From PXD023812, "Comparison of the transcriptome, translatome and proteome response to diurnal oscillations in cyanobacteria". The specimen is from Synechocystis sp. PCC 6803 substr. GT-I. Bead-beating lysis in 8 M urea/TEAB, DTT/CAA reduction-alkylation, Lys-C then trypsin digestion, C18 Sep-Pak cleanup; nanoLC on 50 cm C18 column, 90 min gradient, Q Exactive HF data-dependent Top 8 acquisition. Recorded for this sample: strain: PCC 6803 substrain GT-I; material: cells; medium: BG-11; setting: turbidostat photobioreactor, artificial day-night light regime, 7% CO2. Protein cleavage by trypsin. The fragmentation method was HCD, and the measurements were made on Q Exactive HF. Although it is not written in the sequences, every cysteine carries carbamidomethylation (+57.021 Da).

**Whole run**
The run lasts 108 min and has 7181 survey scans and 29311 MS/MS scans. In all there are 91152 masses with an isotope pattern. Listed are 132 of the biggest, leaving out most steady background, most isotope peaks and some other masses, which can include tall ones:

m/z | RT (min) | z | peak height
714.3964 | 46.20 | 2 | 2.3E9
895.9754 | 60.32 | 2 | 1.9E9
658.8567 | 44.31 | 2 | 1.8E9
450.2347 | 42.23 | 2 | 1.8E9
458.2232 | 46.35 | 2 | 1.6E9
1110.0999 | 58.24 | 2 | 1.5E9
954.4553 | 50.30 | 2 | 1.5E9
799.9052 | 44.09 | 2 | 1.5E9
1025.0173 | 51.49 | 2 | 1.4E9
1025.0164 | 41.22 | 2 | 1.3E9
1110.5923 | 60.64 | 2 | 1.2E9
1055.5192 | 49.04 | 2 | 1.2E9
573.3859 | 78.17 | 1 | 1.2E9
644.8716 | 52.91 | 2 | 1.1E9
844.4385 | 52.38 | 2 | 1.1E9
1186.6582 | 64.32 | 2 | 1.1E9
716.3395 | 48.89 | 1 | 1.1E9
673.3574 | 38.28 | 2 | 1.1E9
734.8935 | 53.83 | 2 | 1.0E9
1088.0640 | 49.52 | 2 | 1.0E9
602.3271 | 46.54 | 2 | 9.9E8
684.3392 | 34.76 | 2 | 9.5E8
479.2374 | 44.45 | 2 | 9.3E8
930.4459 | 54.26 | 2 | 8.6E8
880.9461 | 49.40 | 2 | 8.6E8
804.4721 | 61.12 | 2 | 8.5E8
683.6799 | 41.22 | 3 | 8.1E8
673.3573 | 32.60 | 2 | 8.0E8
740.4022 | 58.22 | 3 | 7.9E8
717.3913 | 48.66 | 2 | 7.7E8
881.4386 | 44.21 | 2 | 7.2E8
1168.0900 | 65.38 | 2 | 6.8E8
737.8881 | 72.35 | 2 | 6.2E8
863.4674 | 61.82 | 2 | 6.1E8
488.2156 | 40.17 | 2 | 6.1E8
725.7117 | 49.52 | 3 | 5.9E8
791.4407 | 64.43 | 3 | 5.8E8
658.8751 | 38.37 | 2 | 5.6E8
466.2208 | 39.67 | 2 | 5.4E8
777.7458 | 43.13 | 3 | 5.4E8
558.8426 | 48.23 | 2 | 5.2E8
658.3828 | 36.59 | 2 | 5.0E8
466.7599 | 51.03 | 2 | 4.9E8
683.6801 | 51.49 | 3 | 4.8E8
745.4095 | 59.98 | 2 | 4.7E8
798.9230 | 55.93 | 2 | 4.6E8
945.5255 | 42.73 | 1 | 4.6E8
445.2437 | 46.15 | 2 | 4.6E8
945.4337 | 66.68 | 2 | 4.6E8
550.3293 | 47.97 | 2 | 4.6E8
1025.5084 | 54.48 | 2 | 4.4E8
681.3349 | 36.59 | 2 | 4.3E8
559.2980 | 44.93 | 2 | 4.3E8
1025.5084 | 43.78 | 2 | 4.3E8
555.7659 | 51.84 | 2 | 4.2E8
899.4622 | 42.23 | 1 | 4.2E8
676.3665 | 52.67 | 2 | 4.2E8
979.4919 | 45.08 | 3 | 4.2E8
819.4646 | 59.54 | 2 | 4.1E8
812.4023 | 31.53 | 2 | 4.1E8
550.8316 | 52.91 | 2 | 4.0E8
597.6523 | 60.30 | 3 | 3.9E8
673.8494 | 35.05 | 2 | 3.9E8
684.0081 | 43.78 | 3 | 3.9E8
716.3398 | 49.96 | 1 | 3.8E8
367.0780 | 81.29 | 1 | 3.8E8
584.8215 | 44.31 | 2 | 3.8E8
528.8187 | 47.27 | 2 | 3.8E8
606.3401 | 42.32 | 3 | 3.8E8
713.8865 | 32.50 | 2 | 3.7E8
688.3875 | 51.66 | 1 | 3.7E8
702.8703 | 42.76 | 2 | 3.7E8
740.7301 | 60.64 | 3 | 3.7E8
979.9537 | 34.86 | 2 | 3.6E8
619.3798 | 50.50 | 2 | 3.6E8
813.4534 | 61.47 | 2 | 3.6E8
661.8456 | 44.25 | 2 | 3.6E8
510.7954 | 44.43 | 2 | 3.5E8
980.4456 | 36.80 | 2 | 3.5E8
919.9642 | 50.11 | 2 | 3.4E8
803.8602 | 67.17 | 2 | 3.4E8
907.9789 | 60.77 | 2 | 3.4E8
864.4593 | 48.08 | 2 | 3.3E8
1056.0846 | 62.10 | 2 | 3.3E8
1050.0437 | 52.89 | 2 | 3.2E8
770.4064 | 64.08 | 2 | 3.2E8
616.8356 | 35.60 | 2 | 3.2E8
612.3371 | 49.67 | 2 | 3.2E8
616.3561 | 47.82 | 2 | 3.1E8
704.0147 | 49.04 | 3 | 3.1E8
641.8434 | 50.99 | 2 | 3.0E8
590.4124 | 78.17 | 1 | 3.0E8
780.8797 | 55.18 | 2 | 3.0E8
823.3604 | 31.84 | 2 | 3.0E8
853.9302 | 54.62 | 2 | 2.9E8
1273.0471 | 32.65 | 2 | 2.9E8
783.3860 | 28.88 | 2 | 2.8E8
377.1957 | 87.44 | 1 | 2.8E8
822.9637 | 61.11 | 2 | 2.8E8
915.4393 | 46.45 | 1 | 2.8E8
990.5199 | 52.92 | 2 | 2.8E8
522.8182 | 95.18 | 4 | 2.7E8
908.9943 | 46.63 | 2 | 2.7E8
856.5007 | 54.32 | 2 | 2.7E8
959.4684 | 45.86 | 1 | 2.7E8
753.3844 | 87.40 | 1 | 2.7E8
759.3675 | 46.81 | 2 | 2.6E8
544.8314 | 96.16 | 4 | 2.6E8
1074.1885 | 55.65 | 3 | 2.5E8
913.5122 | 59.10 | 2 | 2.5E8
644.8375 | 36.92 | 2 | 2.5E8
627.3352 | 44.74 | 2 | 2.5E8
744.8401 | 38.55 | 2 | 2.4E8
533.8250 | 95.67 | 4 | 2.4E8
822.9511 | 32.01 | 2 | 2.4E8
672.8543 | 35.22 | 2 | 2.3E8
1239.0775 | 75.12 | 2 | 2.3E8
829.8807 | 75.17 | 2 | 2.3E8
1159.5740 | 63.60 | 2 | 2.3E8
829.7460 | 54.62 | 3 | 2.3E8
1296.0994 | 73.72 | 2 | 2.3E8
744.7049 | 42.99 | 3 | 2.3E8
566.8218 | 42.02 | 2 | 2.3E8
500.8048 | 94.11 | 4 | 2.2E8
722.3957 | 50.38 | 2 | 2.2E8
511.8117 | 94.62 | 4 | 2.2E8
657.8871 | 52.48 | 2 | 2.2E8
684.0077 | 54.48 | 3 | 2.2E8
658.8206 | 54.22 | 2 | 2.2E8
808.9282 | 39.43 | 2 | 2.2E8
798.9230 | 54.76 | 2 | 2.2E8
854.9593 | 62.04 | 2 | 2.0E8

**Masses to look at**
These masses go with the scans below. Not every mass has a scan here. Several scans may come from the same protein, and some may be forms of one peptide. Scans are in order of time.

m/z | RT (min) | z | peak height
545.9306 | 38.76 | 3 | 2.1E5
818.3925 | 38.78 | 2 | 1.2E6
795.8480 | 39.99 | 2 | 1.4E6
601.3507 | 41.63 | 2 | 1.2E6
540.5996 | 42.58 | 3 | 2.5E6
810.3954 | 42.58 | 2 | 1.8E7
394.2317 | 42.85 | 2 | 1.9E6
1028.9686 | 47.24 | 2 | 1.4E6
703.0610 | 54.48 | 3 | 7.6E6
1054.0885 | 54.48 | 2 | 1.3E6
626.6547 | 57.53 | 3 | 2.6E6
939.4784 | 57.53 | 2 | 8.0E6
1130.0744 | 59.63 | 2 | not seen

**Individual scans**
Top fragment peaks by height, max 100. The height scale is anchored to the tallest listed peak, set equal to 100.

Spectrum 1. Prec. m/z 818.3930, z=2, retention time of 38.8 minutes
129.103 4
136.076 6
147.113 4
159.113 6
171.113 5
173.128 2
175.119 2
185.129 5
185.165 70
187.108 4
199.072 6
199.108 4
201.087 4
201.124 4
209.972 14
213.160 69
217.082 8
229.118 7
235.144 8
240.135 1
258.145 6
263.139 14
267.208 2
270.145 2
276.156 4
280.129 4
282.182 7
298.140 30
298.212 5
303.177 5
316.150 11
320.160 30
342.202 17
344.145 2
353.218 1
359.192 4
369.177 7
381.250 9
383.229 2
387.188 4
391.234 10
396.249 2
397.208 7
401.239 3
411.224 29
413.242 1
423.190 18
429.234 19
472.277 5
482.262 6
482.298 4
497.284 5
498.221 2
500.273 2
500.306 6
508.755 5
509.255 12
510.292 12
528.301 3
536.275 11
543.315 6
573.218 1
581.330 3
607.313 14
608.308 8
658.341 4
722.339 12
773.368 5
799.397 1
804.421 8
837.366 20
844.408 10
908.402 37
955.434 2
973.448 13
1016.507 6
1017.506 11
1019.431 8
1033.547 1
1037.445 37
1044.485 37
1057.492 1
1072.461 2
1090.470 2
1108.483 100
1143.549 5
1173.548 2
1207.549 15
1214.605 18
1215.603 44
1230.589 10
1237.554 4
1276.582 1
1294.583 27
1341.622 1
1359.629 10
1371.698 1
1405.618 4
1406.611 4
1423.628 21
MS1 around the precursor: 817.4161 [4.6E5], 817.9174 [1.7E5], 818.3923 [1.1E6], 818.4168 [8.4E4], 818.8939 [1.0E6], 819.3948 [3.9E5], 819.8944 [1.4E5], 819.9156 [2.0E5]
Peak annotations:
- 129.103: y1-H2O
- 147.113: y1
- 159.113: int. SV-CO
- 171.113: int. VA
- 185.129: int. AL
- 185.165: a2
- 187.108: int. SV
- 199.072: int. ES-H2O
- 201.087: int. AE
- 201.124: int. VE-CO
- 213.160: b2
- 217.082: int. ES
- 229.118: int. VE
- 258.145: y2-H2O
- 276.156: y2
- 298.140: int. VES-H2O
- 316.150: int. VES
- 342.202: b3
- 359.192: y3-CH4SO
- 387.188: int. ESVA
- 401.239: a4
- 411.224: b4-H2O
- 423.190: y3
- 429.234: b4
- 472.277: y4-CH4SO
- 500.306: a5
- 510.292: b5-H2O
- 528.301: b5
- 536.275: y4
- 543.315: y5-CH4SO
- 581.330: b6-H2O
- 607.313: y5
- 658.341: y6-CH4SO
- 722.339: y6
- 773.368: y7-CH4SO
- 837.366: y7
- 844.408: y8-CH4SO
- 908.402: y8
- 973.448: y9-CH4SO
- 1019.431: y9-H2O
- 1037.445: y9
- 1044.485: y10-CH4SO
- 1090.470: y10-H2O
- 1108.483: y10
- 1143.549: y11-CH4SO
- 1207.549: y11
- 1230.589: y12-CH4SO
- 1276.582: y12-H2O
- 1294.583: y12
- 1359.629: y13-CH4SO
- 1405.618: y13-H2O
- 1406.611: y13-NH3
- 1423.628: y13
Peptide: LVESVAEADDALM[Oxidation]EK, very strong
From: Elongation factor G 2 (fusB, P74228)

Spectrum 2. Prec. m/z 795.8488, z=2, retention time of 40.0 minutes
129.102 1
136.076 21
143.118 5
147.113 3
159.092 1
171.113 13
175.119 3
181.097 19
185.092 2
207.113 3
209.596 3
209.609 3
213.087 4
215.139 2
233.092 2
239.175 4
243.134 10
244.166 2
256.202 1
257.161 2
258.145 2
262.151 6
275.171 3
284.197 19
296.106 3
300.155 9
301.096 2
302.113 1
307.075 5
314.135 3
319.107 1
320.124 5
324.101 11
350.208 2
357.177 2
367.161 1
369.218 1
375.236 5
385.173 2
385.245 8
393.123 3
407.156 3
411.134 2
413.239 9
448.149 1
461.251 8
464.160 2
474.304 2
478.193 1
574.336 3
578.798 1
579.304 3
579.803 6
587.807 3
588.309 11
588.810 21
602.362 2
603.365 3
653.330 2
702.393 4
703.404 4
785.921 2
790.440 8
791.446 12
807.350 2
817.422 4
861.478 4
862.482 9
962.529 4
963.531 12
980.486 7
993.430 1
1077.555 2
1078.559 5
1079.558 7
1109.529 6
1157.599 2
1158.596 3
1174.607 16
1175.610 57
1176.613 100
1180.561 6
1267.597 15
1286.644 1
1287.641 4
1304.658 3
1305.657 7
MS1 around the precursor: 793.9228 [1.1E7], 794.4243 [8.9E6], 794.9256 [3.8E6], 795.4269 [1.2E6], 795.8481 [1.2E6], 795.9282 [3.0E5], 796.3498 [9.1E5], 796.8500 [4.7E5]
Peak annotations:
- 129.102: y1-H2O
- 136.076: Y immonium
- 147.113: y1
- 159.092: W immonium
- 257.161: y2-H2O
- 258.145: y2-NH3
- 275.171: y2
- 296.106: a2
- 324.101: b2
- 393.123: b3-H2O
- 411.134: b3
- 461.251: y3
- 464.160: b4-H2O
- 574.336: y4
- 702.393: y5
- 817.422: y6
- 980.486: y7
- 1109.529: y8
- 1180.561: y9
- 1267.597: y10
Peptide: YCSAEYDQLWQK, very strong
From: Extracellular solute-binding protein (slr1740, P73732)

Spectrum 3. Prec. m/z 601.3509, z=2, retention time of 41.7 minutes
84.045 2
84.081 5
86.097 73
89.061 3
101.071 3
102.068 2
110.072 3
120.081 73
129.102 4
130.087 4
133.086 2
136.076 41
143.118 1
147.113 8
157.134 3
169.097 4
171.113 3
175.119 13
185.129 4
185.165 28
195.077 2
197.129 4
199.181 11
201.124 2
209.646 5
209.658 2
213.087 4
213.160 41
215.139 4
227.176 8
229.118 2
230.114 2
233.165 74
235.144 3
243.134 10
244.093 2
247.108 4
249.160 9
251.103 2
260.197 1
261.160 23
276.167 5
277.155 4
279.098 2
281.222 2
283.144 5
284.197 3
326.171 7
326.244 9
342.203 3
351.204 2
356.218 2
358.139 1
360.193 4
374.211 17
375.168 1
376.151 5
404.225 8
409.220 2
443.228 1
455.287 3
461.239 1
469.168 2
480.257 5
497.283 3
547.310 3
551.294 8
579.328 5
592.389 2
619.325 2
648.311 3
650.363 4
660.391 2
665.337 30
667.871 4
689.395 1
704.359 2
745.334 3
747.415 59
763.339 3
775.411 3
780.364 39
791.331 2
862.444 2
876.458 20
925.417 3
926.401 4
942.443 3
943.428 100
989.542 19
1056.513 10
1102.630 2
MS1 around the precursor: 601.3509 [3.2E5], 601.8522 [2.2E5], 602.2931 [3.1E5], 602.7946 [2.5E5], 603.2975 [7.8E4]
Peak annotations:
- 84.045: E-H2O immonium
- 86.097: L/I immonium
- 136.076: Y immonium
- 175.119: y1
- 185.165: a2
- 213.160: b2
- 326.244: b3
- 356.218: int. LIE
- 374.211: y7++
- 409.220: y3
- 455.287: b4
- 480.257: y4
- 579.328: y5
- 650.363: y6
- 747.415: y7
- 876.458: y8
- 989.542: y9
- 1102.630: y10
Peptide: VLIEPAVAYAR, very strong
From: Glutathione hydrolase proenzyme (ggt, P74181)

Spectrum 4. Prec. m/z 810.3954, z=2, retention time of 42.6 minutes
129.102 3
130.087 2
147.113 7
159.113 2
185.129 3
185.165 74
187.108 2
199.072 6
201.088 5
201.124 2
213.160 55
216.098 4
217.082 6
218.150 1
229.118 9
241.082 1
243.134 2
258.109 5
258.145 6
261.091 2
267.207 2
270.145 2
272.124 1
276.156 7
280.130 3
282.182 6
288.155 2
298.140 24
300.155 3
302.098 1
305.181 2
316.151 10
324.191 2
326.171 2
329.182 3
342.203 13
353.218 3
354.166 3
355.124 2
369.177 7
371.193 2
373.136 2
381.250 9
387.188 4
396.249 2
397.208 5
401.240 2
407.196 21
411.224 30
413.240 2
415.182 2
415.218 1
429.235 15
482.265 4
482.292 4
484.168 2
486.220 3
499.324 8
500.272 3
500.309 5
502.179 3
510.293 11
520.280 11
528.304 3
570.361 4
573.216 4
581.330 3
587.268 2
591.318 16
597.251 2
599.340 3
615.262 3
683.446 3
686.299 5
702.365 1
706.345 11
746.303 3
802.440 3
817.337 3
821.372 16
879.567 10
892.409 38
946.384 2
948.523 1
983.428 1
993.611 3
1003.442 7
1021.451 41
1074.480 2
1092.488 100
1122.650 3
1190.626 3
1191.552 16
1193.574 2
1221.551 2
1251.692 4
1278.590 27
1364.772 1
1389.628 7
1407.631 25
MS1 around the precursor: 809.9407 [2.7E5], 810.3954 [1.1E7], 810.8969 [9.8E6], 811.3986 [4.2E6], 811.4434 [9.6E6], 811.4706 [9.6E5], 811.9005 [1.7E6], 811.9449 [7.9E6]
Against scan 1, the neutral mass is about 16.00 Da lighter. Shared peaks include that scan's b2, b3, b4, b5, y1 and y2. Moved by the same mass: that scan's y3 to 407.196, y4 to 520.280, y5 to 591.318, y6 to 706.345, y7 to 821.372.
Peak annotations:
- 129.102: y1-H2O
- 130.087: y1-NH3
- 147.113: y1
- 159.113: int. SV-CO
- 185.129: int. AL
- 185.165: a2
- 187.108: int. SV
- 199.072: int. ES-H2O
- 201.088: int. AE
- 201.124: int. VE-CO
- 213.160: b2
- 217.082: int. ES
- 229.118: int. VE
- 258.145: y2-H2O
- 261.091: int. ME
- 272.124: int. AEA
- 276.156: y2
- 298.140: int. VES-H2O
- 300.155: int. VAE
- 302.098: int. ADD
- 316.151: int. VES
- 324.191: b3-H2O
- 342.203: b3
- 371.193: int. VAEA
- 373.136: int. ADDA
- 387.188: int. ESVA
- 401.240: a4
- 407.196: y3
- 411.224: b4-H2O
- 415.182: int. DDAL
- 415.218: int. VESV
- 429.235: b4
- 500.309: a5
- 510.293: b5-H2O
- 520.280: y4
- 528.304: b5
- 581.330: b6-H2O
- 591.318: y5
- 599.340: b6
- 706.345: y6
- 821.372: y7
- 892.409: y8
- 1003.442: y9-H2O
- 1021.451: y9
- 1074.480: y10-H2O
- 1092.488: y10
- 1191.552: y11
- 1278.590: y12
- 1389.628: y13-H2O
- 1407.631: y13
Peptide: LVESVAEADDALMEK, very strong
From: Elongation factor G 2 (fusB, P74228)

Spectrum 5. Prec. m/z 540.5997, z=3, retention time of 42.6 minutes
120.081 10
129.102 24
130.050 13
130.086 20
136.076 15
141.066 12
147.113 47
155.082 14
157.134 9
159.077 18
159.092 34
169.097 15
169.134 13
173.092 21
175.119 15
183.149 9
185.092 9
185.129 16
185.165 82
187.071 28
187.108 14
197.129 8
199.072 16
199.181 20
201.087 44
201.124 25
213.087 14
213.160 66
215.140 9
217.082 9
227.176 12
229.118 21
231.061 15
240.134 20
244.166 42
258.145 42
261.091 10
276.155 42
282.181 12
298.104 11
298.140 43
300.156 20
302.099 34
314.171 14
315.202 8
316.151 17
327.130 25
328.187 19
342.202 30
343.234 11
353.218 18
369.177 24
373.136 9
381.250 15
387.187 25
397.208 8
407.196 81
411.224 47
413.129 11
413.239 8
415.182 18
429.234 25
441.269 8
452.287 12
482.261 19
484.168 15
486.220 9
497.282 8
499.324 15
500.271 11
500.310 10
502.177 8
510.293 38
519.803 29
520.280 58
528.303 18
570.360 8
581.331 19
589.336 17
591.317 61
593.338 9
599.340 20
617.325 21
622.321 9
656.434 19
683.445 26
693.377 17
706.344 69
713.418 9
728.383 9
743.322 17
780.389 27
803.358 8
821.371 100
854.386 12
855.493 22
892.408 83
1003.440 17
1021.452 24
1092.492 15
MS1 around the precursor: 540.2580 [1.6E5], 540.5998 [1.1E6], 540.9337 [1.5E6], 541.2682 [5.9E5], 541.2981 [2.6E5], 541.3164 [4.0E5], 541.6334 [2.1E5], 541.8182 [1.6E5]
The same neutral mass as scan 4, in a different charge state and at about the same time. The peaks in common include scan 4's y3, y4, y5, y6, y7, y8, y9 and y10.
Peak annotations:
- 129.102: y1-H2O
- 130.086: y1-NH3
- 147.113: y1
- 157.134: int. AL-CO
- 159.077: int. AD-CO
- 169.097: int. SV-H2O
- 173.092: int. AE-CO
- 185.129: int. AL
- 185.165: a2
- 187.071: int. AD
- 187.108: int. SV
- 199.072: int. ES-H2O
- 201.087: int. AE
- 201.124: int. VE-CO
- 213.160: b2
- 217.082: int. ES
- 229.118: int. VE
- 231.061: int. DD
- 258.145: y2-H2O
- 261.091: int. ME
- 276.155: y2
- 298.140: int. VES-H2O
- 300.156: int. VAE
- 302.099: int. ADD
- 316.151: int. VES
- 342.202: b3
- 373.136: int. ADDA
- 387.187: int. ESVA
- 407.196: y3
- 411.224: b4-H2O
- 415.182: int. DDAL
- 429.234: b4
- 500.310: a5
- 510.293: b5-H2O
- 520.280: y4
- 528.303: b5
- 581.331: b6-H2O
- 591.317: y5
- 599.340: b6
- 706.344: y6
- 728.383: b7
- 803.358: y7-H2O
- 821.371: y7
- 892.408: y8
- 1003.440: y9-H2O
- 1021.452: y9
- 1092.492: y10
Peptide: LVESVAEADDALMEK, very strong
From: Elongation factor G 2 (fusB, P74228)

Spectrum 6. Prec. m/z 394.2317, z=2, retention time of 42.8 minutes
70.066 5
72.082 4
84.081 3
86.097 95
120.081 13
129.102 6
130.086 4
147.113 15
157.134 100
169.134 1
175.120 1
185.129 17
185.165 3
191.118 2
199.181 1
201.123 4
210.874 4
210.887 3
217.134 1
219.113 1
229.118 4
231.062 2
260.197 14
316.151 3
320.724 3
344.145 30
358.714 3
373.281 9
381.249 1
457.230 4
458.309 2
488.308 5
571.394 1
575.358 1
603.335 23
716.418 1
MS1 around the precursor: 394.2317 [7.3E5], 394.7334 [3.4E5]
Peak annotations:
- 84.081: K-NH3 immonium
- 86.097: L/I immonium
- 129.102: y1-H2O
- 130.086: y1-NH3
- 147.113: y1
- 157.134: a2
- 185.129: b2
- 201.123: int. LD-CO
- 229.118: int. LD
- 231.062: int. DD
- 260.197: y2
- 344.145: int. LDD
- 358.714: y6++
- 373.281: y3
- 457.230: int. LDDL
- 488.308: y4
- 603.335: y5
- 716.418: y6
Peptide: ALDDLLK, very strong
From: Peptide chain release factor 3 (prfC, P73473)

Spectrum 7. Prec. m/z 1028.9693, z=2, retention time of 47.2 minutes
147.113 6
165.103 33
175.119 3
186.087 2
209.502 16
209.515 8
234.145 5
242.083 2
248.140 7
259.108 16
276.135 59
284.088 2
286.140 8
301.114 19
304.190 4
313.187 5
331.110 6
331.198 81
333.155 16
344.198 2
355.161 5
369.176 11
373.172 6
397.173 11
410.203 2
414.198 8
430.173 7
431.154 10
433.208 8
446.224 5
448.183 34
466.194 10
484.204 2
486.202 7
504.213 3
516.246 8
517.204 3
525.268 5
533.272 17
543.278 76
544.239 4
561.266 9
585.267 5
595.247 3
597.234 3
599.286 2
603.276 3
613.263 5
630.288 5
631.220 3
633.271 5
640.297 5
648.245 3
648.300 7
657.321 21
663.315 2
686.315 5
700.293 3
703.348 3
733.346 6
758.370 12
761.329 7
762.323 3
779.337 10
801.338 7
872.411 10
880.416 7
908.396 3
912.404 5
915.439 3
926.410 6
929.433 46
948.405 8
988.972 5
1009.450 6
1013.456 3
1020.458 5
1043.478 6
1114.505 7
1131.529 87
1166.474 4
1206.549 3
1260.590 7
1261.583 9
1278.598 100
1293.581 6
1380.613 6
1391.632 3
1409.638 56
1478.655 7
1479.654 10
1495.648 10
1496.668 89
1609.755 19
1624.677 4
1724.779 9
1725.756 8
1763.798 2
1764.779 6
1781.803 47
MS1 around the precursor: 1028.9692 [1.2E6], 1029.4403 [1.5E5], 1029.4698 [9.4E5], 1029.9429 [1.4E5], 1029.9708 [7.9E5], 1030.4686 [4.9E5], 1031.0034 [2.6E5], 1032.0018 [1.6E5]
Peak annotations:
- 147.113: y1
- 186.087: int. QG
- 234.145: y2
- 248.140: a2
- 259.108: b2-NH3
- 276.135: b2
- 286.140: int. GDL
- 301.114: int. QGD
- 313.187: y3-H2O
- 331.198: y3
- 333.155: b3
- 373.172: int. GDLS
- 397.173: int. PDPS
- 414.198: int. QGDL
- 430.173: b4-H2O
- 431.154: b4-NH3
- 446.224: y4
- 448.183: b4
- 525.268: y5-H2O
- 533.272: a5
- 543.278: y5
- 544.239: b5-NH3
- 561.266: b5
- 630.288: b6-H2O
- 640.297: y6-NH3
- 648.300: b6
- 657.321: y6
- 758.370: y7
- 761.329: b7-H2O
- 779.337: b7
- 872.411: y8
- 908.396: b8-H2O
- 912.404: y9-NH3
- 926.410: b8
- 929.433: y9
- 1009.450: b9-H2O
- 1013.456: y10-NH3
- 1020.458: parent-NH3++
- 1114.505: y11-NH3
- 1131.529: y11
- 1260.590: y12-H2O
- 1261.583: y12-H2O isotope
- 1278.598: y12
- 1391.632: y13-H2O
- 1409.638: y13
- 1478.655: y14-H2O
- 1479.654: y14-NH3
- 1496.668: y14
- 1609.755: y15
- 1724.779: y16
- 1763.798: y17-H2O
- 1764.779: y17-NH3
- 1781.803: y17
Peptide: FQGDLSMFTTGNTNPDPSK, very strong
From: Extracellular solute-binding protein (slr1740, P73732)

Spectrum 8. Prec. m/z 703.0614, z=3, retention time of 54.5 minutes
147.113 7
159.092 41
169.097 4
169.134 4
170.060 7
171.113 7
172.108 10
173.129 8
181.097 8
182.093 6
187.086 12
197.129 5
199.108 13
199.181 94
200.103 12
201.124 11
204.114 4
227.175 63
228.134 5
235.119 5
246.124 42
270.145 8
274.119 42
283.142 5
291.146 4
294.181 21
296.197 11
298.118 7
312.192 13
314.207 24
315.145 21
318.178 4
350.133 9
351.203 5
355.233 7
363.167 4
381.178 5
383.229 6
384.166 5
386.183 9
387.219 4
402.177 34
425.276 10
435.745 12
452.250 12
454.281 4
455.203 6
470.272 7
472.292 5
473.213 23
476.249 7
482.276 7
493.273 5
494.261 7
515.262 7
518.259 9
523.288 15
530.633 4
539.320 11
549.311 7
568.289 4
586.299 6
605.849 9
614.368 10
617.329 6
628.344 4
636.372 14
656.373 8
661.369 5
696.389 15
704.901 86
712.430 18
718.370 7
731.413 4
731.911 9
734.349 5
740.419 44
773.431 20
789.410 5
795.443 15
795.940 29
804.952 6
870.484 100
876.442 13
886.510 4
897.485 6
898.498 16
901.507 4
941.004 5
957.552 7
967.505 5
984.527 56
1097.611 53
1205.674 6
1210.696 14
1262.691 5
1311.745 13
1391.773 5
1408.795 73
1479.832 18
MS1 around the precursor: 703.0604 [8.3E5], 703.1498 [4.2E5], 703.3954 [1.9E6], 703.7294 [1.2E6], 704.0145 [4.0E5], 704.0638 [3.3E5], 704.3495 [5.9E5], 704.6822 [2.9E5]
Peak annotations:
- 147.113: y1
- 159.092: W immonium
- 169.097: int. AP
- 171.113: int. PT-CO
- 172.108: int. QA-CO
- 173.129: int. LS-CO
- 181.097: int. PT-H2O
- 199.108: int. PT
- 199.181: a2
- 200.103: int. QA
- 201.124: int. LS
- 227.175: b2
- 228.134: int. LN
- 235.119: int. PH
- 246.124: int. SW-CO
- 270.145: int. APT
- 274.119: int. SW
- 294.181: y2
- 296.197: b3-H2O
- 312.192: int. PTI
- 314.207: b3
- 315.145: int. WQ
- 351.203: y3
- 383.229: int. APTI
- 384.166: int. SWQ-H2O
- 386.183: int. WQA
- 387.219: y7++
- 402.177: int. SWQ
- 425.276: int. PTIL
- 435.745: y8++
- 452.250: y4
- 473.213: int. SWQA
- 482.276: b4-H2O
- 515.262: int. LSWQ
- 523.288: y5
- 539.320: int. PTILN
- 549.311: y10++
- 605.849: y11++
- 628.344: b5
- 636.372: y6
- 656.373: y12++
- 696.389: y13-NH3++
- 704.901: y13++
- 731.413: y14-H2O++
- 731.911: y14-NH3++
- 740.419: y14++
- 773.431: y7
- 795.443: y15-H2O++
- 795.940: y15-NH3++
- 870.484: y8
- 897.485: b8
- 898.498: b17-H2O++
- 941.004: y17++
- 967.505: y9-NH3
- 984.527: y9
- 1097.611: y10
- 1210.696: y11
- 1311.745: y12
- 1391.773: y13-NH3
- 1408.795: y13
- 1479.832: y14
Peptide: ILSWQAPTILNPHLATGFK, very strong
From: Extracellular solute-binding protein (slr1740, P73732)
Probable second peptide in the scan: GEYLSGSQLDALSATVAEGNK, 3+, precursor 704.01. Ions: y3 318.178, b3 350.133, y5 518.259, y6 617.329, y7 718.370, y8 789.410, y9 876.442

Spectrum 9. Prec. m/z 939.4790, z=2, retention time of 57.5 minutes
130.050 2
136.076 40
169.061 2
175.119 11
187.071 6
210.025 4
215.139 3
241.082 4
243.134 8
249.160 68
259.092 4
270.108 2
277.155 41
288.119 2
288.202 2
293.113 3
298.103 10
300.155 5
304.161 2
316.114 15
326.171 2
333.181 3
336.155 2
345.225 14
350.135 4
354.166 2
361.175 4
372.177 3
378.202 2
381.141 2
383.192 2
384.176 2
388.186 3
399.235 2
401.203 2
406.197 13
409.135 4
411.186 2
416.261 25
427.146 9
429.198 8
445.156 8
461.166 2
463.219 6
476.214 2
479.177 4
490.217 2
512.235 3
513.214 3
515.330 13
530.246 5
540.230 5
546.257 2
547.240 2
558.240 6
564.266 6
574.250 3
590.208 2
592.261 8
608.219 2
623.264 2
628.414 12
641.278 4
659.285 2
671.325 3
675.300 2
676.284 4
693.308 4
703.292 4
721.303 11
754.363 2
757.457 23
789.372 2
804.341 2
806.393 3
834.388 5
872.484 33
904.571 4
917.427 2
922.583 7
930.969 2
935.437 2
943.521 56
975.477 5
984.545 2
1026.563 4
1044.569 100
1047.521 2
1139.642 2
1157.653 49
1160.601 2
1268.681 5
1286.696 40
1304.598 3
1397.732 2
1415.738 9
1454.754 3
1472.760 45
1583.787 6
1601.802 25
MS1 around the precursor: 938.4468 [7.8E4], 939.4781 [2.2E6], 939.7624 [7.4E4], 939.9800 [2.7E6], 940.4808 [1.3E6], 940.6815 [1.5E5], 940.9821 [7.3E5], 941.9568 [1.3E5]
Peak annotations:
- 136.076: Y immonium
- 169.061: int. EG-H2O
- 175.119: y1
- 187.071: int. EG
- 215.139: int. LT
- 241.082: int. EE-H2O
- 243.134: int. LE
- 249.160: a2
- 259.092: int. EE
- 270.108: int. TAD-H2O
- 277.155: b2
- 288.119: int. TAD
- 288.202: y2
- 298.103: int. EGE-H2O
- 300.155: int. LEG
- 316.114: int. EGE
- 345.225: y3
- 354.166: int. EEL-H2O
- 372.177: int. EEL
- 378.202: a3
- 388.186: b3-H2O
- 399.235: y4-NH3
- 401.203: int. LTAD
- 406.197: b3
- 416.261: y4
- 429.198: int. LEGE
- 445.156: int. EGEE
- 463.219: b4
- 515.330: y5
- 564.266: a5
- 574.250: b5-H2O
- 592.261: b5
- 628.414: y6
- 693.308: a6
- 703.292: b6-H2O
- 721.303: b6
- 757.457: y7
- 806.393: a7
- 834.388: b7
- 872.484: y8
- 917.427: b8-H2O
- 930.969: parent-NH3++
- 935.437: b8
- 943.521: y9
- 1026.563: y10-H2O
- 1044.569: y10
- 1139.642: y11-H2O
- 1157.653: y11
- 1268.681: y12-H2O
- 1286.696: y12
- 1397.732: y13-H2O
- 1415.738: y13
- 1454.754: y14-H2O
- 1472.760: y14
- 1583.787: y15-H2O
- 1601.802: y15
Peptide: YLEGEELTADELVAGLR, very strong
From: Elongation factor G 2 (fusB, P74228)

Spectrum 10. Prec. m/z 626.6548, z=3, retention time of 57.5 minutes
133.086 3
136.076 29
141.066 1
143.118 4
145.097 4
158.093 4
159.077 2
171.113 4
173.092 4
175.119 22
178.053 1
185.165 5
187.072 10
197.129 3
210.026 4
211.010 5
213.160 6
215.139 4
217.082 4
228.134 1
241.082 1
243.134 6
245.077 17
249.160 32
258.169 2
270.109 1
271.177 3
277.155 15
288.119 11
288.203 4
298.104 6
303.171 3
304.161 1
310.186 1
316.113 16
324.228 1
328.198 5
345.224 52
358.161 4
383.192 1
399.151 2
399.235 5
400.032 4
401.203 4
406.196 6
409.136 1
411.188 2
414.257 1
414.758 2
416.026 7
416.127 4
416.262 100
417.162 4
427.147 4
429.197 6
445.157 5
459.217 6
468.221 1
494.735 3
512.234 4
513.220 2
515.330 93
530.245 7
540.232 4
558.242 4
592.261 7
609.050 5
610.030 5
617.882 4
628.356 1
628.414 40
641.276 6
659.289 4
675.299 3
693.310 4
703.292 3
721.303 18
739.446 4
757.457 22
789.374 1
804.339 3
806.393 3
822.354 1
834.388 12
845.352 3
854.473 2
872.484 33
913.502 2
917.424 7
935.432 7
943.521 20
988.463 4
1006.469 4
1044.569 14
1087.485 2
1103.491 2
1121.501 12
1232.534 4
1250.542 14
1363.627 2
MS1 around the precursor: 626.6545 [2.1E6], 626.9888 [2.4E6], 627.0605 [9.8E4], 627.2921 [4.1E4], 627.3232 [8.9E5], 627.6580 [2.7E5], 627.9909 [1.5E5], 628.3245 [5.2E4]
The same neutral mass as scan 9, at another charge and at about the same time. Recurring here: scan 9's y3, y4, y5, y6, y7, y8, y9 and y10.
Peak annotations:
- 136.076: Y immonium
- 143.118: int. VA-CO
- 145.097: int. TA-CO
- 158.093: y1-NH3
- 159.077: int. EG-CO
- 171.113: int. VA
- 173.092: int. TA
- 175.119: y1
- 185.165: int. LV-CO
- 187.072: int. EG
- 197.129: int. LT-H2O
- 213.160: int. LV
- 215.139: int. LT
- 217.082: int. DE-CO
- 228.134: int. VAG
- 243.134: int. LE
- 245.077: int. DE
- 249.160: a2
- 258.169: y5++
- 270.109: int. TAD-H2O
- 271.177: y2-NH3
- 277.155: b2
- 288.119: int. TAD
- 288.203: y2
- 298.104: int. EGE-H2O
- 316.113: int. EGE
- 328.198: y3-NH3
- 345.224: y3
- 358.161: int. DEL
- 399.235: y4-NH3
- 401.203: int. LTAD
- 406.196: b3
- 416.262: y4
- 417.162: int. TADE
- 429.197: int. LEGE
- 445.157: int. EGEE
- 515.330: y5
- 592.261: b5
- 628.414: y6
- 693.310: a6
- 703.292: b6-H2O
- 721.303: b6
- 739.446: y7-H2O
- 757.457: y7
- 806.393: a7
- 834.388: b7
- 854.473: y8-H2O
- 872.484: y8
- 917.424: b8-H2O
- 935.432: b8
- 943.521: y9
- 988.463: b9-H2O
- 1006.469: b9
- 1044.569: y10
- 1103.491: b10-H2O
- 1121.501: b10
- 1232.534: b11-H2O
- 1250.542: b11
- 1363.627: b12
Peptide: YLEGEELTADELVAGLR, very strong
From: Elongation factor G 2 (fusB, P74228)

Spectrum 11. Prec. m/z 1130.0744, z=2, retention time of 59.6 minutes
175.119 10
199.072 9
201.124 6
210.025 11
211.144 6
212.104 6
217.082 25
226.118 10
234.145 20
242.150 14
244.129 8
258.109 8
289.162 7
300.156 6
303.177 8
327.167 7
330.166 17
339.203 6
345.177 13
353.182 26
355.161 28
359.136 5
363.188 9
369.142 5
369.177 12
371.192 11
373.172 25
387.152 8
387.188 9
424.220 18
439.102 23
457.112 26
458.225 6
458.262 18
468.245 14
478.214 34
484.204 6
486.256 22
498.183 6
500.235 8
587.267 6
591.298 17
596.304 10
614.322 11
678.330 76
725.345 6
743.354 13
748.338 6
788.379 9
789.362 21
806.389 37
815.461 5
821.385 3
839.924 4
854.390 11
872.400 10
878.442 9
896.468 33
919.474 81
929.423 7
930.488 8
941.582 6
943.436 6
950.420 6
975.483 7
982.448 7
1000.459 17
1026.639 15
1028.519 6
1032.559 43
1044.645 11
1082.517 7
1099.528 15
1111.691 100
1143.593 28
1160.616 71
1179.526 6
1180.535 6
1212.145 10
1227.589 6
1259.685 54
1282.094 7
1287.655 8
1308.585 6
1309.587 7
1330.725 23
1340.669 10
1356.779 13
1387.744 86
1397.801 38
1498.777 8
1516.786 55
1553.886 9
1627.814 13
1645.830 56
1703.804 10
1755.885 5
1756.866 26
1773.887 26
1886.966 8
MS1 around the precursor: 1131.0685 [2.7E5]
Peak annotations:
- 199.072: int. SE-H2O
- 201.124: int. SL
- 217.082: int. SE
- 226.118: b3-H2O
- 234.145: y2
- 242.150: int. LQ
- 244.129: b3
- 258.109: int. QE
- 330.166: int. SEL
- 345.177: y3-H2O
- 353.182: int. ELQ-H2O
- 355.161: b4-H2O
- 363.188: y3
- 369.142: int. QEE-H2O
- 371.192: int. ELQ
- 373.172: b4
- 387.152: int. QEE
- 458.225: int. SELQ
- 458.262: a5
- 468.245: b5-H2O
- 478.214: y4
- 486.256: b5
- 500.235: int. ELQE
- 591.298: y5
- 596.304: b6-H2O
- 678.330: y6
- 725.345: b7-H2O
- 743.354: b7
- 788.379: y7-H2O
- 789.362: y7-NH3
- 806.389: y7
- 854.390: b8-H2O
- 872.400: b8
- 878.442: y16-H2O++
- 919.474: y8
- 929.423: b9
- 982.448: b10-H2O
- 1000.459: b10
- 1032.559: y9
- 1099.528: b11
- 1143.593: y10-NH3
- 1160.616: y10
- 1227.589: b12
- 1259.685: y11
- 1330.725: y12
- 1340.669: b13
- 1387.744: y13
- 1498.777: y14-H2O
- 1516.786: y14
- 1627.814: y15-H2O
- 1645.830: y15
- 1755.885: y16-H2O
- 1756.866: y16-NH3
- 1773.887: y16
- 1886.966: y17
Peptide: GVSELQEEGAVQILQSLDESK, very strong
From: Peptide chain release factor 3 (prfC, P73473)

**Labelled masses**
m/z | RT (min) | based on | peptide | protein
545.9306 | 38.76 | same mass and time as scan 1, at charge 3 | LVESVAEADDALM[Oxidation]EK | fusB
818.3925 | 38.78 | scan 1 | LVESVAEADDALM[Oxidation]EK | fusB
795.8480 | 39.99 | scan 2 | YCSAEYDQLWQK | Extracellular solute-binding protein (P73732)
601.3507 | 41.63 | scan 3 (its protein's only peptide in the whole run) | VLIEPAVAYAR | ggt (rests on one peptide)
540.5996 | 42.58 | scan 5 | LVESVAEADDALMEK | fusB
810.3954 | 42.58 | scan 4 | LVESVAEADDALMEK | fusB
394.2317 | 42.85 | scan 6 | ALDDLLK | prfC
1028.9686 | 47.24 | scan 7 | FQGDLSMFTTGNTNPDPSK | Extracellular solute-binding protein (P73732)
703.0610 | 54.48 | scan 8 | ILSWQAPTILNPHLATGFK | Extracellular solute-binding protein (P73732)
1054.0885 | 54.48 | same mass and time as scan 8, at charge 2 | ILSWQAPTILNPHLATGFK | Extracellular solute-binding protein (P73732)
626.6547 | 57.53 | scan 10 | YLEGEELTADELVAGLR | fusB
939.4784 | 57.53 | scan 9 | YLEGEELTADELVAGLR | fusB
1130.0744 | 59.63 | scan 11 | GVSELQEEGAVQILQSLDESK | prfC

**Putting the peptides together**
- Scans 1, 4, 5, 9 and 10: 2 peptides of Elongation factor G 2 (fusB, P74228). These scans cover residues 214-245 of its 691 residues.
- Scans 2, 7 and 8: 3 peptides of Extracellular solute-binding protein (slr1740, P73732). These scans cover residues 49-67, 462-480 and 505-516 of its 582 residues.
- Scans 6 and 11: 2 peptides of Peptide chain release factor 3 (prfC, P73473). These scans cover residues 15-21 and 429-449 of its 547 residues.